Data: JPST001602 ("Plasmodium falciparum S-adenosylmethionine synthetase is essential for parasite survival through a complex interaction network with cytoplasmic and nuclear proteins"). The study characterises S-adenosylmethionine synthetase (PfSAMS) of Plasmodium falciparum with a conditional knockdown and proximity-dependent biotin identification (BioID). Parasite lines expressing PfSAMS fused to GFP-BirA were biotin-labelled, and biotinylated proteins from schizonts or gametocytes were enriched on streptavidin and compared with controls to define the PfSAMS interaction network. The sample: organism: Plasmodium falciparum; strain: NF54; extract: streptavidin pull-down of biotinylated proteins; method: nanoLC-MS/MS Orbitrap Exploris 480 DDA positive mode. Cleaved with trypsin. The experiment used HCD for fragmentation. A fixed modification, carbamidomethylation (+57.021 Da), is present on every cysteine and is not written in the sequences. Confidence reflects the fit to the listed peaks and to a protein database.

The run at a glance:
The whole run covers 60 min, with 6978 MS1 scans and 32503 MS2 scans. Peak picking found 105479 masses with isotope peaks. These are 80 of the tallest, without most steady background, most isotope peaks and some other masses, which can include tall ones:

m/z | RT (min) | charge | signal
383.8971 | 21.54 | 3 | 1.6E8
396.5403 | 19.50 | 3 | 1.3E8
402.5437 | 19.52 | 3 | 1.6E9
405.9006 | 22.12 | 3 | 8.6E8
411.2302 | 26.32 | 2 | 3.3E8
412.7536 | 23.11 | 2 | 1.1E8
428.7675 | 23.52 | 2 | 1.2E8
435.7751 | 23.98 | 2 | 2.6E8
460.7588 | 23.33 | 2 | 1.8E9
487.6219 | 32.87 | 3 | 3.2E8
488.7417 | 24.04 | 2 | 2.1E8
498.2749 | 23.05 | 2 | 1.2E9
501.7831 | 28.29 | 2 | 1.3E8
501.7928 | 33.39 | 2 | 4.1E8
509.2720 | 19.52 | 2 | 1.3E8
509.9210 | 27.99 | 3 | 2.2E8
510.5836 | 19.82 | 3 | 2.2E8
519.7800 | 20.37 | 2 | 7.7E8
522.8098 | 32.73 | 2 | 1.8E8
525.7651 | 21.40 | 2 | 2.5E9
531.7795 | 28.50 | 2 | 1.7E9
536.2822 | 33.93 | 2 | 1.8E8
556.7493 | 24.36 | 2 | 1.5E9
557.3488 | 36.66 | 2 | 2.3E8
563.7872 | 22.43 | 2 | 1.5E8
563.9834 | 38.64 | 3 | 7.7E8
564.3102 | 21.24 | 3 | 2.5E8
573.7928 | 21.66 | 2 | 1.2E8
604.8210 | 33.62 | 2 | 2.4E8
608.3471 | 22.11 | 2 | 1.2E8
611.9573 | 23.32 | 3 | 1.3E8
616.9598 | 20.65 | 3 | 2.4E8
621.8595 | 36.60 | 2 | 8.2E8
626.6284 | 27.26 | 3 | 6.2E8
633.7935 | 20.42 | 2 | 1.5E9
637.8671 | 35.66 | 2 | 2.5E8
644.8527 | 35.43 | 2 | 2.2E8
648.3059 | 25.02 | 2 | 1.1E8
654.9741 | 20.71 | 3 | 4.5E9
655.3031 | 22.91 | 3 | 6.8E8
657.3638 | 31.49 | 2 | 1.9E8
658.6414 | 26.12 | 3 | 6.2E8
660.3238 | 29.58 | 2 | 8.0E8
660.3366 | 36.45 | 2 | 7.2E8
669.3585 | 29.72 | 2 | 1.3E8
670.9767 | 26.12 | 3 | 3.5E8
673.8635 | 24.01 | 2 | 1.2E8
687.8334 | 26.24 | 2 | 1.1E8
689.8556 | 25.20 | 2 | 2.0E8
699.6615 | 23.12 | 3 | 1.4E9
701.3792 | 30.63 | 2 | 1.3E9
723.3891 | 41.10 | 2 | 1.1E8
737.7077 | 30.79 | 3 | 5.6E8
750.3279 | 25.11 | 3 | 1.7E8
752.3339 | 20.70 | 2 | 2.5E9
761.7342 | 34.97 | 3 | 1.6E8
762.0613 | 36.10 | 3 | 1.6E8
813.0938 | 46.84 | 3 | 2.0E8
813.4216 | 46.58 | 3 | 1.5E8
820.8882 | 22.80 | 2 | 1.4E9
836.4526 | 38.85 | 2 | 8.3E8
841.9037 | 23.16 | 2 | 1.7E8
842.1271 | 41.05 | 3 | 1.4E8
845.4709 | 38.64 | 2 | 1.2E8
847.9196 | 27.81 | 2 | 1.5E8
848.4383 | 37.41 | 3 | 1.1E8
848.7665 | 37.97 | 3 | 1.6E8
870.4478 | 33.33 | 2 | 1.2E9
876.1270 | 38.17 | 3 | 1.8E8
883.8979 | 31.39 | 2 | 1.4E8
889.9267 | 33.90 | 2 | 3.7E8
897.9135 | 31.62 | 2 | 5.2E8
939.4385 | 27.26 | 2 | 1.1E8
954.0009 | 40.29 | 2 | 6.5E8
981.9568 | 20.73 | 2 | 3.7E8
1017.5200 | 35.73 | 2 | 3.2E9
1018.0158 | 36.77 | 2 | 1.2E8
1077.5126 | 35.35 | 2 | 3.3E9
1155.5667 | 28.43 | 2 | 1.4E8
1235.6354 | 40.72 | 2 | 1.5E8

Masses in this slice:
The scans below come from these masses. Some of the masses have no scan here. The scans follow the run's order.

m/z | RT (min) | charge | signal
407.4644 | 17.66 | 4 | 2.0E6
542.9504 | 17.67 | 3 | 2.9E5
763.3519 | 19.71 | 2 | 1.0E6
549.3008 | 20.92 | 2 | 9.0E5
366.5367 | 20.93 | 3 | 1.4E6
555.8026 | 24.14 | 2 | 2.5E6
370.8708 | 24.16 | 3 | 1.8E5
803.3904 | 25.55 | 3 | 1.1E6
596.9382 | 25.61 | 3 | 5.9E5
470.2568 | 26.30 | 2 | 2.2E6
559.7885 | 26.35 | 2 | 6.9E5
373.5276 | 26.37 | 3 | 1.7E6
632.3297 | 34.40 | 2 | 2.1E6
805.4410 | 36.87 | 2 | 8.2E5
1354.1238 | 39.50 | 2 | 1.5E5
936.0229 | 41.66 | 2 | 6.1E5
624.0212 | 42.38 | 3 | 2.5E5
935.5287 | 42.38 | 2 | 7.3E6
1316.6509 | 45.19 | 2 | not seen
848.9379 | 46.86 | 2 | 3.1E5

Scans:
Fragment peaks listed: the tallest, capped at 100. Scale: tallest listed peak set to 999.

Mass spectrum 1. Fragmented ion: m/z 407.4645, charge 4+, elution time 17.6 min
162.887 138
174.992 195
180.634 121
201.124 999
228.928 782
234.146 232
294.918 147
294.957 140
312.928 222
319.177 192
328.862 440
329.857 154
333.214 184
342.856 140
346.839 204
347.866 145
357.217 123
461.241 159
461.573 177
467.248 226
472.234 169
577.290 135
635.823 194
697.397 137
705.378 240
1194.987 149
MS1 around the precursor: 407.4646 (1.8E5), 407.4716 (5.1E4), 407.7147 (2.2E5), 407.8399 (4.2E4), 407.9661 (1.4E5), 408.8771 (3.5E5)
ID: DIKDEAHIKDEVSK
Confidence: firm, 99%
Annotation: 201.124 [a2+]; 234.146 [y2+]; 319.177 [y8+++]; 333.214 [y3+]; 342.856 [y9+++]; 357.217 [b3+]; 472.234 [b4+]; 577.290 [y5+]; 635.823 [y11++]; 705.378 [y6+]

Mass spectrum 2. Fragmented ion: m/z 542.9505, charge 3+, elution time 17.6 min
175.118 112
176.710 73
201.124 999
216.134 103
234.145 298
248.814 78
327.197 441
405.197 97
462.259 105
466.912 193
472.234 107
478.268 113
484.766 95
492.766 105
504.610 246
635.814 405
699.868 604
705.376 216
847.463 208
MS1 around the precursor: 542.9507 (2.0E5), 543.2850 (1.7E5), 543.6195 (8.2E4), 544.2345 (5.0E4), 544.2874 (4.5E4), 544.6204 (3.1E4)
The same neutral mass as scan 1, in a different charge state and at about the same time. Shared peaks include scan 1's b4+, y2+, y6+ and y11++.
ID: DIKDEAHIKDEVSK
Confidence: firm, 99%
Annotation: 201.124 [a2+]; 216.134 [y2-H2O+]; 234.145 [y2+]; 405.197 [b7++]; 462.259 [y4+]; 466.912 [y12+++]; 472.234 [b4+]; 478.268 [y8++]; 504.610 [y13+++]; 635.814 [y11++]; 699.868 [y12++]; 705.376 [y6+]

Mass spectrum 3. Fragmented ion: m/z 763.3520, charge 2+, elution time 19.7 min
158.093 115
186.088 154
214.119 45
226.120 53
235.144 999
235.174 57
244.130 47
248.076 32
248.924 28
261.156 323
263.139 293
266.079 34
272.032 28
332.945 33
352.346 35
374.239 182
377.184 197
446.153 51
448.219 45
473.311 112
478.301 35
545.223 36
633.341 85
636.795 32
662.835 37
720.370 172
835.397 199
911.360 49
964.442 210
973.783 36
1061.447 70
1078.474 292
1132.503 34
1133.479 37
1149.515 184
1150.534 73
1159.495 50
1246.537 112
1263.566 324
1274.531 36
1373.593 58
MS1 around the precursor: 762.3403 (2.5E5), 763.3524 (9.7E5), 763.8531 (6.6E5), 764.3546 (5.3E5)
ID: YVNANEDSCVLNK
Confidence: firm, 99%
Annotation: 158.093 [internal NA-CO]; 186.088 [internal NA]; 214.119 [internal VN]; 235.144 [a2+]; 244.130 [y2-NH3+]; 261.156 [y2+]; 263.139 [b2+]; 374.239 [y3+]; 377.184 [b3+]; 446.153 [internal NEDS]; 448.219 [b4+]; 473.311 [y4+]; 633.341 [y5+]; 720.370 [y6+]; 835.397 [y7+]; 964.442 [y8+]; 1061.447 [y9-NH3+]; 1078.474 [y9+]; 1132.503 [y10-NH3+]; 1149.515 [y10+]; 1246.537 [y11-NH3+]; 1263.566 [y11+]

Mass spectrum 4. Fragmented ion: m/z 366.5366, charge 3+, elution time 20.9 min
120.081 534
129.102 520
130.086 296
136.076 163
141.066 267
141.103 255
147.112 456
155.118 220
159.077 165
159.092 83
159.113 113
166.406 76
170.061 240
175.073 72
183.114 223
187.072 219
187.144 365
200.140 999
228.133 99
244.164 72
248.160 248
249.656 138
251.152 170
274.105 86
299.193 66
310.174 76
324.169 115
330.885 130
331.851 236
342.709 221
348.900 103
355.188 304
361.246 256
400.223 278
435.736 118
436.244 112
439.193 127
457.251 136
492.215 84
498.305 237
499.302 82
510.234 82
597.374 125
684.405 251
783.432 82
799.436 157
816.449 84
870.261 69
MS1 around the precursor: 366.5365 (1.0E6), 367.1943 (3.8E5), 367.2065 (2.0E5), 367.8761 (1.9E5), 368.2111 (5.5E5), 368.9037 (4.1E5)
ID: NIADSVHITK
Confidence: firm, 99%
Annotation: 129.102 [y1-H2O+]; 130.086 [y1-NH3+]; 147.112 [y1+]; 159.077 [internal AD-CO]; 187.072 [internal AD]; 200.140 [a2+]; 228.133 [b2+]; 248.160 [y2+]; 249.656 [y4++]; 251.152 [internal HI]; 274.105 [internal ADS]; 299.193 [y5++]; 324.169 [internal SVH]; 342.709 [y6++]; 361.246 [y3+]; 400.223 [y7++]; 435.736 [y8++]; 439.193 [internal DSVH]; 498.305 [y4+]; 597.374 [y5+]; 684.405 [y6+]; 799.436 [y7+]

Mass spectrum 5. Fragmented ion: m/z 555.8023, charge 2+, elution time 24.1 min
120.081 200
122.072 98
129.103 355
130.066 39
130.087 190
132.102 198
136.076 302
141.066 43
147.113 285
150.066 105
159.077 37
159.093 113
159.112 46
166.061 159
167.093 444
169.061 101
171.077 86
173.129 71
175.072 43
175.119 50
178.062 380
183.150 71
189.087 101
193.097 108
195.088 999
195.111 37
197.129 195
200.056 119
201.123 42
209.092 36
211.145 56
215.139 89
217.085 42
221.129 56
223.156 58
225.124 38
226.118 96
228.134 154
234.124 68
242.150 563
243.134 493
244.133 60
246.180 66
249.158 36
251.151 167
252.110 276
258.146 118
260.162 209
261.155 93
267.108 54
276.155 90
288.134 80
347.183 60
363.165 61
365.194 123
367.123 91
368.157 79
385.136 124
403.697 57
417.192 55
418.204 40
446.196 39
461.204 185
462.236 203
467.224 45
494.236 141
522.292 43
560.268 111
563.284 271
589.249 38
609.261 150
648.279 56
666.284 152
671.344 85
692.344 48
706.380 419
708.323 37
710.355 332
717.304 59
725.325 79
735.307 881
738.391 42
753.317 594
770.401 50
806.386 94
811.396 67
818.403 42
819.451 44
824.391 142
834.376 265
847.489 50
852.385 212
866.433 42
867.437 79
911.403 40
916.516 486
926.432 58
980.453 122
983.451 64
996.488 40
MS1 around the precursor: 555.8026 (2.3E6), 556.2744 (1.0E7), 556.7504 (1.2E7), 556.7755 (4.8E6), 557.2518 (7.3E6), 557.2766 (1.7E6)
ID: GHPLPSFEVK
Confidence: firm, 99%
Annotation: 120.081 [imm. F]; 129.103 [y1-H2O+]; 130.087 [y1-NH3+]; 147.113 [y1+]; 167.093 [a2+]; 195.088 [b2+]; 246.180 [y2+]; 461.204 [internal PSFE]; 522.292 [y4+]; 671.344 [internal PLPSFE]; 706.380 [y6+]; 916.516 [y8+]
Likely interfering peptide: EGDTFTWEK, 2+, precursor 556.75. Ions: 276.155 [y2+]; 462.236 [y3+]; 563.284 [y4+]; 710.355 [y5+]; 811.396 [y6+]; 926.432 [y7+]; 983.451 [y8+]

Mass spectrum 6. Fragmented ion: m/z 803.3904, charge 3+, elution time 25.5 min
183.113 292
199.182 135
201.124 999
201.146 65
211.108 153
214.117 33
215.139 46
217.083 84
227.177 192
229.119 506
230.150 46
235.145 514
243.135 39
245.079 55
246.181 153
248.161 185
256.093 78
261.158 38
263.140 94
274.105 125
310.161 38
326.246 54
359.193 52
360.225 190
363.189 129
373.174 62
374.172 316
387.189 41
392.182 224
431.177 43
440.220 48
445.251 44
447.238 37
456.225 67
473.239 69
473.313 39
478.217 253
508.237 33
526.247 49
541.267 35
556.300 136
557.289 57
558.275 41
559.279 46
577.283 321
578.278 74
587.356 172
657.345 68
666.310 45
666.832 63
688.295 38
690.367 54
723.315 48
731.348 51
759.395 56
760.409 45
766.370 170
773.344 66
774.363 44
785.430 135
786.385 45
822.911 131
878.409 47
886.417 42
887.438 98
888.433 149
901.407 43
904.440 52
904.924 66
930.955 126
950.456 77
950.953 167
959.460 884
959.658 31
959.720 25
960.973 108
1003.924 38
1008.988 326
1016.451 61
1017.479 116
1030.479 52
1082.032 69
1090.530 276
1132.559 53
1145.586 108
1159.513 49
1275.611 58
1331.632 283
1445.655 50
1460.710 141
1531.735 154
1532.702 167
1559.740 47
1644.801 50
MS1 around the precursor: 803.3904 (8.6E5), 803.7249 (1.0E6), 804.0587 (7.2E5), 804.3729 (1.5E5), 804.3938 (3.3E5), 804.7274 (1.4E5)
ID: EVYVGSEIAEGEKEEGDNINVK
Confidence: firm, 99%
Annotation: 201.124 [a2+]; 211.108 [b2-H2O+]; 215.139 [internal EI-CO]; 217.083 [internal SE]; 229.119 [b2+]; 235.145 [internal VY-CO]; 243.135 [internal EI]; 246.181 [y2+]; 256.093 [internal GSE-H2O]; 263.140 [internal VY]; 274.105 [internal GSE]; 360.225 [y3+]; 373.174 [internal VGSE]; 374.172 [b3-H2O+]; 387.189 [internal EKE]; 392.182 [b3+]; 473.239 [b4-H2O+]; 473.313 [y4+]; 587.356 [y5+]; 759.395 [y7+]; 766.370 [y14++]; 822.911 [y15++]; 878.409 [y16-H2O++]; 887.438 [y16++]; 888.433 [y8+]; 930.955 [y17++]; 950.456 [y18-H2O++]; 950.953 [y18-NH3++]; 959.460 [y18++]; 1008.988 [y19++]; 1016.451 [b19-NH3++]; 1017.479 [y9+]; 1090.530 [y20++]; 1145.586 [y10+]; 1331.632 [y12+]; 1460.710 [y13+]; 1531.735 [y14+]; 1644.801 [y15+]

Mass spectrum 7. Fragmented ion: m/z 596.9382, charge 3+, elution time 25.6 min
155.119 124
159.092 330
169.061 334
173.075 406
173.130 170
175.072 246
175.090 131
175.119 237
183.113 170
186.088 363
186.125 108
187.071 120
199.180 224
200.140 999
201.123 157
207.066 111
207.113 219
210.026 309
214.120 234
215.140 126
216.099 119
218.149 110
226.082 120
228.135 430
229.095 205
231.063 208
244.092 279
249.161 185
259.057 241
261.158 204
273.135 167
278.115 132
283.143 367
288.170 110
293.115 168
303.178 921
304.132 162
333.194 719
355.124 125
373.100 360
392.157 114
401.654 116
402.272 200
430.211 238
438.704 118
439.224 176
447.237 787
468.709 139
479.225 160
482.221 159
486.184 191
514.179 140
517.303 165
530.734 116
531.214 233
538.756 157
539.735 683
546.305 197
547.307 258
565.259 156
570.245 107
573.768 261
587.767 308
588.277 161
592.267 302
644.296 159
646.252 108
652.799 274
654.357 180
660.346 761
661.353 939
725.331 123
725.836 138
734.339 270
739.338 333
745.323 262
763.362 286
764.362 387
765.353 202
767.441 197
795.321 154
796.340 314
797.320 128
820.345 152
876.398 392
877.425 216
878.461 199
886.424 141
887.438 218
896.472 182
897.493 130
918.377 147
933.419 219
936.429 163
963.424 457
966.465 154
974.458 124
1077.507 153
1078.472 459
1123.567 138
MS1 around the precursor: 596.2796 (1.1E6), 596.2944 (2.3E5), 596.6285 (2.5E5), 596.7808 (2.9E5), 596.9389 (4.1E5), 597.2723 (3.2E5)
ID: SSFYNNLSHFSSDQR
Confidence: firm, 99%
Annotation: 175.072 [b2+]; 175.119 [y1+]; 303.178 [y2+]; 304.132 [b3-H2O+]; 438.704 [y7++]; 482.221 [y8++]; 538.756 [y9++]; 592.267 [y5+]; 644.296 [y11-NH3++]; 652.799 [y11++]; 725.331 [y12-H2O++]; 725.836 [y12-H2O++ isotope]; 734.339 [y12++]; 739.338 [y6+]; 876.398 [y7+]; 963.424 [y8+]

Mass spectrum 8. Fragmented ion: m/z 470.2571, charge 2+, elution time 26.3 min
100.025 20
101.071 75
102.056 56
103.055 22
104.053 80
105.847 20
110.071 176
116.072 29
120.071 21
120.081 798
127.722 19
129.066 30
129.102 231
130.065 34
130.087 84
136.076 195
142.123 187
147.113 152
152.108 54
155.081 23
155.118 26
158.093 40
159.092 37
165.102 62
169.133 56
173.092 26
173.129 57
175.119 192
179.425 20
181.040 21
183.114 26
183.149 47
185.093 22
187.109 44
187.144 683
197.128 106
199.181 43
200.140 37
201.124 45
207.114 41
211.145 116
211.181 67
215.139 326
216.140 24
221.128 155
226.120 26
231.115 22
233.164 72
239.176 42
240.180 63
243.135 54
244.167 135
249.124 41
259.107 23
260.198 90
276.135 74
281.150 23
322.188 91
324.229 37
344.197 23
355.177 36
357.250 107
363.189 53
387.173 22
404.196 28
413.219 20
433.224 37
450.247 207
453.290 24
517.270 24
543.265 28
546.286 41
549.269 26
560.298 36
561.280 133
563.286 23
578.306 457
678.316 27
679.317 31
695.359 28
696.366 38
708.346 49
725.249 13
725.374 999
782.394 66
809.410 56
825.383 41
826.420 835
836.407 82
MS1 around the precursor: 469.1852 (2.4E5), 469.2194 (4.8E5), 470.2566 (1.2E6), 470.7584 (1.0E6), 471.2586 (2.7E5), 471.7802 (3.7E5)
ID: ITFQQFR
Confidence: firm, 99%
Annotation: 101.071 [imm. Q]; 120.081 [imm. F]; 158.093 [y1-NH3+]; 175.119 [y1+]; 187.144 [a2+]; 197.128 [b2-H2O+]; 215.139 [b2+]; 216.140 [b2+ isotope]; 221.128 [internal TF-CO]; 231.115 [internal TF-H2O]; 249.124 [internal TF]; 276.135 [internal FQ]; 322.188 [y2+]; 344.197 [b3-H2O+]; 363.189 [y5++]; 404.196 [internal FQQ]; 433.224 [y3-NH3+]; 450.247 [y3+]; 560.298 [y4-H2O+]; 561.280 [y4-NH3+]; 578.306 [y4+]; 708.346 [y5-NH3+]; 725.374 [y5+]; 826.420 [y6+]

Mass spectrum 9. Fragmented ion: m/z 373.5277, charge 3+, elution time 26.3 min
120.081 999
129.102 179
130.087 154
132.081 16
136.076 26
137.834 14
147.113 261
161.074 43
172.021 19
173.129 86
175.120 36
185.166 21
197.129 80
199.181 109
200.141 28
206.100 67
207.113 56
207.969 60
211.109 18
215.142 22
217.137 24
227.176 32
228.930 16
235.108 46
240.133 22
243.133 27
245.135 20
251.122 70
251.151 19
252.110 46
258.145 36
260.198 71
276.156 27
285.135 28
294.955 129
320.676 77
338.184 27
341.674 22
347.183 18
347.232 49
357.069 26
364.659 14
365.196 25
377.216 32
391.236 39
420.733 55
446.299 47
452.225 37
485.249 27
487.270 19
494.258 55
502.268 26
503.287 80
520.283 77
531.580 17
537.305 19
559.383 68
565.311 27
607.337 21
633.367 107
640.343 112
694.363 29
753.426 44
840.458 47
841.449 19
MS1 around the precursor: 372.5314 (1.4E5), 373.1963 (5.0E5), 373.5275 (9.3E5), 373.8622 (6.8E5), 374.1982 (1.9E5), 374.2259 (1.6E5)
ID: MFSLHNLEK
Confidence: firm, 99%
Annotation: 120.081 [imm. F]; 129.102 [y1-H2O+]; 130.087 [y1-NH3+]; 147.113 [y1+]; 207.113 [internal FS-CO]; 235.108 [internal FS]; 243.133 [internal LE]; 251.122 [a2+]; 251.151 [internal LH]; 252.110 [internal HN]; 258.145 [y2-H2O+]; 276.156 [y2+]; 320.676 [y5++]; 338.184 [internal SLH]; 365.196 [internal LHN]; 377.216 [y6++]; 420.733 [y7++]; 452.225 [internal SLHN]; 485.249 [internal FSLH]; 503.287 [y4+]; 640.343 [y5+]; 753.426 [y6+]; 840.458 [y7+]

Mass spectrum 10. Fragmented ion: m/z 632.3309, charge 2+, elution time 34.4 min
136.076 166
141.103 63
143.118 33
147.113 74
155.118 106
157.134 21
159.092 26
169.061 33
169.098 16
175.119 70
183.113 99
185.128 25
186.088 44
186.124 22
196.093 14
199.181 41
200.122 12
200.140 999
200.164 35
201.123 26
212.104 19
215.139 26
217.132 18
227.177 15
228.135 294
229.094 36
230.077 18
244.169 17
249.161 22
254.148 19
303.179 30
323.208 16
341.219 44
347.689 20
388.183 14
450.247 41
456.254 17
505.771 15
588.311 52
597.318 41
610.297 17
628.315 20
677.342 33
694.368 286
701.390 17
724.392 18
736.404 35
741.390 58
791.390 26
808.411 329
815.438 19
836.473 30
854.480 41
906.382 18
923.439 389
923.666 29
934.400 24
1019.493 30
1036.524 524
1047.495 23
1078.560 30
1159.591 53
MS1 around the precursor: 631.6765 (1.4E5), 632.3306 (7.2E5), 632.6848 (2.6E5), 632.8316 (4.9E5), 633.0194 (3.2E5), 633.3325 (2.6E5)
ID: NIIDNPFFQR
Confidence: firm, 99%
Annotation: 175.119 [y1+]; 199.181 [internal II-CO]; 200.140 [a2+]; 212.104 [internal NP]; 227.177 [internal II]; 228.135 [b2+]; 230.077 [internal DN]; 303.179 [y2+]; 323.208 [b3-H2O+]; 341.219 [b3+]; 347.689 [y5++]; 450.247 [y3+]; 597.318 [y4+]; 677.342 [y5-NH3+]; 694.368 [y5+]; 791.390 [y6-NH3+]; 808.411 [y6+]; 923.439 [y7+]; 1019.493 [y8-NH3+]; 1036.524 [y8+]
Likely interfering peptide: ELTHFLILNNINNNVK, 3+, precursor 632.69. Ions: 147.113 [y1+]; 588.311 [y5+]; 628.315 [b5+]; 741.390 [b6+]; 815.438 [y7+]; 854.480 [b7+]

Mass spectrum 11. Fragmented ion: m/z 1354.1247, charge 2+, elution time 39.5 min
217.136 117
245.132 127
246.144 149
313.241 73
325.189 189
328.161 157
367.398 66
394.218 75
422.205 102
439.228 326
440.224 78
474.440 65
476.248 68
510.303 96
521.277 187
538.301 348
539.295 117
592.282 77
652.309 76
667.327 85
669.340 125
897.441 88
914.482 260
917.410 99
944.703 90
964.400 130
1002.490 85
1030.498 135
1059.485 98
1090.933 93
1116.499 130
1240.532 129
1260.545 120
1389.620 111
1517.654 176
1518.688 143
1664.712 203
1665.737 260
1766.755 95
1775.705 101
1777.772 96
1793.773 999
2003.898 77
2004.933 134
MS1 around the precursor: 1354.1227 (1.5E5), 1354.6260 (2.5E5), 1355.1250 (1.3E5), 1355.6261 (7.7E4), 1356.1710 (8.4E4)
ID: FGVSYPEHLDDEQFEPLNNVMLN
Confidence: firm, 99%
Annotation: 217.136 [internal ML-CO]; 245.132 [internal ML]; 246.144 [y2+]; 325.189 [internal PLN]; 328.161 [internal NNV]; 439.228 [internal PLNN]; 476.248 [y4+]; 538.301 [internal PLNNV]; 669.340 [internal PLNNVM]; 897.441 [y8-NH3+]; 914.482 [y8+]; 917.410 [b8+]; 1030.498 [b9+]; 1059.485 [b18++]; 1116.499 [b19++]; 1260.545 [b11+]; 1389.620 [b12+]; 1517.654 [b13+]; 1664.712 [b14+]; 1793.773 [b15+]; 2003.898 [b17+]

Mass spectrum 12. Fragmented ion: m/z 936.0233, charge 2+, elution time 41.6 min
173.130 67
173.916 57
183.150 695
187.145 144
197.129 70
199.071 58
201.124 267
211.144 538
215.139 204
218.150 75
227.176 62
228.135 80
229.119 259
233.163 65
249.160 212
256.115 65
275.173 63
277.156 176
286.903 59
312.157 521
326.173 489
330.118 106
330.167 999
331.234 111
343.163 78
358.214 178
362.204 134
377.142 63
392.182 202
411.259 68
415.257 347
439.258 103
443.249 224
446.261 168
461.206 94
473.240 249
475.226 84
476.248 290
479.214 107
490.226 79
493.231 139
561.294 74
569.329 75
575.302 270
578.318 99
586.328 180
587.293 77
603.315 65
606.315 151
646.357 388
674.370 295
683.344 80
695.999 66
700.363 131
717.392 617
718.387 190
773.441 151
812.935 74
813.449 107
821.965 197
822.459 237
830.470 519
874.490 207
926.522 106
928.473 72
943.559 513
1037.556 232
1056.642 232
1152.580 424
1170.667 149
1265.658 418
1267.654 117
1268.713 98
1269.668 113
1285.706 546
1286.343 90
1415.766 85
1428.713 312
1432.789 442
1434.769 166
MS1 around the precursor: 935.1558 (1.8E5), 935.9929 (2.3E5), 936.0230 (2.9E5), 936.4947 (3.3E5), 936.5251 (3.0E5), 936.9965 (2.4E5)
ID: IDPLFNN(deam)IIIAGINSQK
Confidence: fair, 65%
Not ruled out: IDPLFN(deam)NIIIAGINSQK [speculative, 35%]
Annotation (best match): 201.124 [a2+]; 229.119 [b2+]; 275.173 [y2+]; 326.173 [b3+]; 343.163 [internal NN(deam)I]; 358.214 [internal PLF]; 362.204 [y3+]; 411.259 [a4+]; 439.258 [b4+]; 473.240 [internal DPLF]; 476.248 [y4+]; 586.328 [b5+]; 646.357 [y6+]; 683.344 [b6-NH3+]; 700.363 [b6+]; 717.392 [y7+]; 773.441 [y14++]; 813.449 [y8-NH3+]; 821.965 [y15++]; 822.459 [y15++ isotope]; 830.470 [y8+]; 926.522 [y9-NH3+]; 928.473 [b8+]; 943.559 [y9+]; 1056.642 [y10+]; 1285.706 [y12+]; 1415.766 [y13-NH3+]; 1432.789 [y13+]

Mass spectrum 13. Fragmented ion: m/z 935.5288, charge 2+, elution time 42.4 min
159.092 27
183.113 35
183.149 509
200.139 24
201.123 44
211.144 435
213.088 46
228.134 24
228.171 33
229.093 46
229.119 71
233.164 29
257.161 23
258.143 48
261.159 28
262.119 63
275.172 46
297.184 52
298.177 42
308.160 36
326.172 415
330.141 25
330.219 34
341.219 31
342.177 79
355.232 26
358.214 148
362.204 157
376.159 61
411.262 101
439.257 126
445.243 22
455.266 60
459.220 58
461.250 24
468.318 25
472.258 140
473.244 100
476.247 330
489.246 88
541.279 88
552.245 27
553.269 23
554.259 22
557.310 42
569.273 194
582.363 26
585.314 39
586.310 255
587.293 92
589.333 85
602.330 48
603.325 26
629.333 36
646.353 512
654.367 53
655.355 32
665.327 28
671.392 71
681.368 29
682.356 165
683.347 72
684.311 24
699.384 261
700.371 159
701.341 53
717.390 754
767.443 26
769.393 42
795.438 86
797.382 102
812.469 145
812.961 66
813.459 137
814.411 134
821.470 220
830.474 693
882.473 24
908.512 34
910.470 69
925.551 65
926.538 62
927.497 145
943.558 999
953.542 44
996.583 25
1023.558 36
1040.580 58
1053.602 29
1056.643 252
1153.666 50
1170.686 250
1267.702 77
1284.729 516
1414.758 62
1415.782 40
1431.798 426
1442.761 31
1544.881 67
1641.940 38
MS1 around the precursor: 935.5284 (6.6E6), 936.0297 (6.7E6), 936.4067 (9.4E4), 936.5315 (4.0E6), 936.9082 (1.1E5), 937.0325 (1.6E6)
ID: IDPLFNNIIIAGINSQK
Confidence: firm, 99%
Annotation: 183.149 [internal PL-CO]; 200.139 [internal NI-CO]; 201.123 [a2+]; 211.144 [internal PL]; 213.088 [internal DP]; 228.134 [internal NI]; 229.093 [internal NN]; 229.119 [b2+]; 233.164 [internal LF-CO]; 257.161 [y2-H2O+]; 258.143 [y2-NH3+]; 261.159 [internal LF]; 262.119 [internal FN]; 275.172 [y2+]; 298.177 [a3+]; 308.160 [b3-H2O+]; 326.172 [b3+]; 330.141 [internal NSQ]; 341.219 [internal NII]; 342.177 [internal NNI]; 355.232 [internal IIAG]; 358.214 [internal PLF]; 362.204 [y3+]; 376.159 [internal FNN]; 411.262 [a4+]; 439.257 [b4+]; 455.266 [internal NNII]; 459.220 [y4-NH3+]; 472.258 [internal PLFN]; 473.244 [internal DPLF]; 476.247 [y4+]; 489.246 [internal LFNN]; 589.333 [y5+]; 629.333 [y6-NH3+]; 646.353 [y6+]; 682.356 [b6-H2O+]; 683.347 [b6-NH3+]; 699.384 [y7-H2O+]; 700.371 [b6+]; 717.390 [y7+]; 797.382 [b7-NH3+]; 812.469 [y8-H2O+]; 812.961 [y15-NH3++]; 814.411 [b7+]; 821.470 [y15++]; 830.474 [y8+]; 910.470 [b8-NH3+]; 925.551 [y9-H2O+]; 927.497 [b8+]; 943.558 [y9+]; 1023.558 [b9-NH3+]; 1040.580 [b9+]; 1056.643 [y10+]; 1153.666 [b10+]; 1170.686 [y11+]; 1267.702 [y12-NH3+]; 1284.729 [y12+]; 1431.798 [y13+]; 1544.881 [y14+]; 1641.940 [y15+]

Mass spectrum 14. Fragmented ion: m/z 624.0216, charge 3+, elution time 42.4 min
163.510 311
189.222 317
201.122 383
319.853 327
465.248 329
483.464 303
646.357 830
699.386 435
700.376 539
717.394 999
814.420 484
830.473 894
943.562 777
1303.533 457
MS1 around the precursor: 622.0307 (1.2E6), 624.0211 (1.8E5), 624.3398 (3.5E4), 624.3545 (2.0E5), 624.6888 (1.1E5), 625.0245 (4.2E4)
Same neutral mass as scan 13, at another charge and at about the same time. Recurring here: scan 13's b6+, b7+, y6+, y7+, y8+ and y9+.
ID: IDPLFNNIIIAGINSQK
Confidence: good, 90%
Annotation: 201.122 [a2+]; 646.357 [y6+]; 699.386 [y7-H2O+]; 700.376 [b6+]; 717.394 [y7+]; 814.420 [b7+]; 830.473 [y8+]; 943.562 [y9+]

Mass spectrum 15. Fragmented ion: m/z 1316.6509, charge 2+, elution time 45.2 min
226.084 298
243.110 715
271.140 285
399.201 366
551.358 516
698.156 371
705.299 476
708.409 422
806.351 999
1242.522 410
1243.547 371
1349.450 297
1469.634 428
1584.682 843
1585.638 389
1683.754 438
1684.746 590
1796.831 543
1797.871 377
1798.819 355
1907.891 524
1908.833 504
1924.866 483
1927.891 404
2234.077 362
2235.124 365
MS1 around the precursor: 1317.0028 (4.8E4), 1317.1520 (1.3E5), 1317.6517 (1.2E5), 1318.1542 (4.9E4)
ID: GVNQPVIQLVDNICYITSQNHGY
Confidence: good, 90%
Annotation: 243.110 [internal NQ]; 271.140 [b3+]; 399.201 [b4+]; 551.358 [internal PVIQL]; 705.299 [y6+]; 708.409 [b7+]; 806.351 [y7+]; 1242.522 [y10+]; 1469.634 [y12+]; 1584.682 [y13+]; 1683.754 [y14+]; 1684.746 [y14+ isotope]; 1796.831 [y15+]; 1907.891 [y16-NH3+]; 1924.866 [y16+]; 2234.077 [y19+]

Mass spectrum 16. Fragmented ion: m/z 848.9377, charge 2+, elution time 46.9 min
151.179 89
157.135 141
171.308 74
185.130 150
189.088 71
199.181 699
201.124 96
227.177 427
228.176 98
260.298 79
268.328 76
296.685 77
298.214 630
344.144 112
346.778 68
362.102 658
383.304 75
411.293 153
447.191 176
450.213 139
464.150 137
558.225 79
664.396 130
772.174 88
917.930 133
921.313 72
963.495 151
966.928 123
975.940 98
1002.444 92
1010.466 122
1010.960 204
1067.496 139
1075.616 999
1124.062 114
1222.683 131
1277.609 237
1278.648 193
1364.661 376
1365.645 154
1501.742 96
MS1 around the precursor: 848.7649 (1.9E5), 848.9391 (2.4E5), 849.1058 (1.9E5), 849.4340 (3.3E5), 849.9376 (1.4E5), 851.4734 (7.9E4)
ID: MDDLFPNSIFSGLLK
Confidence: good, 90%
Annotation: 344.144 [internal DDL]; 362.102 [b3+]; 664.396 [y6+]; 1075.616 [y10+]; 1222.683 [y11+]
Likely interfering peptide: LIALLANGEFHSGEQLGETLGMSR, 3+, precursor 848.44. Ions: 227.177 [b2+]; 298.214 [b3+]; 411.293 [b4+]; 450.213 [y4+]; 963.495 [y9+]; 1277.609 [y12+]

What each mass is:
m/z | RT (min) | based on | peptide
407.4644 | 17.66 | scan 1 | DIKDEAHIKDEVSK
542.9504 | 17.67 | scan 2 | DIKDEAHIKDEVSK
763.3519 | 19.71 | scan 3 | YVNANEDSCVLNK
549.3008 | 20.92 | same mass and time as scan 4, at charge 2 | NIADSVHITK
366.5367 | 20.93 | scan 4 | NIADSVHITK
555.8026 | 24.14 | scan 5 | GHPLPSFEVK
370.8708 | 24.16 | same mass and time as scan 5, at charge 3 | GHPLPSFEVK
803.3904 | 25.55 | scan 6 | EVYVGSEIAEGEKEEGDNINVK
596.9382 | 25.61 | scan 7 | SSFYNNLSHFSSDQR
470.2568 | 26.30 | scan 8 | ITFQQFR
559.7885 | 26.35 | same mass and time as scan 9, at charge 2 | MFSLHNLEK
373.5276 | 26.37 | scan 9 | MFSLHNLEK
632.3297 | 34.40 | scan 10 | NIIDNPFFQR
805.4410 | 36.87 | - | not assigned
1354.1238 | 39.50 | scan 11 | FGVSYPEHLDDEQFEPLNNVMLN
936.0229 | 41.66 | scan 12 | IDPLFNN(deam)IIIAGINSQK (site uncertain)
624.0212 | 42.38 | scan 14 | IDPLFNNIIIAGINSQK
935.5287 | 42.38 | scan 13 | IDPLFNNIIIAGINSQK
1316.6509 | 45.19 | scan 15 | GVNQPVIQLVDNICYITSQNHGY
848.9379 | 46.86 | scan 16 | MDDLFPNSIFSGLLK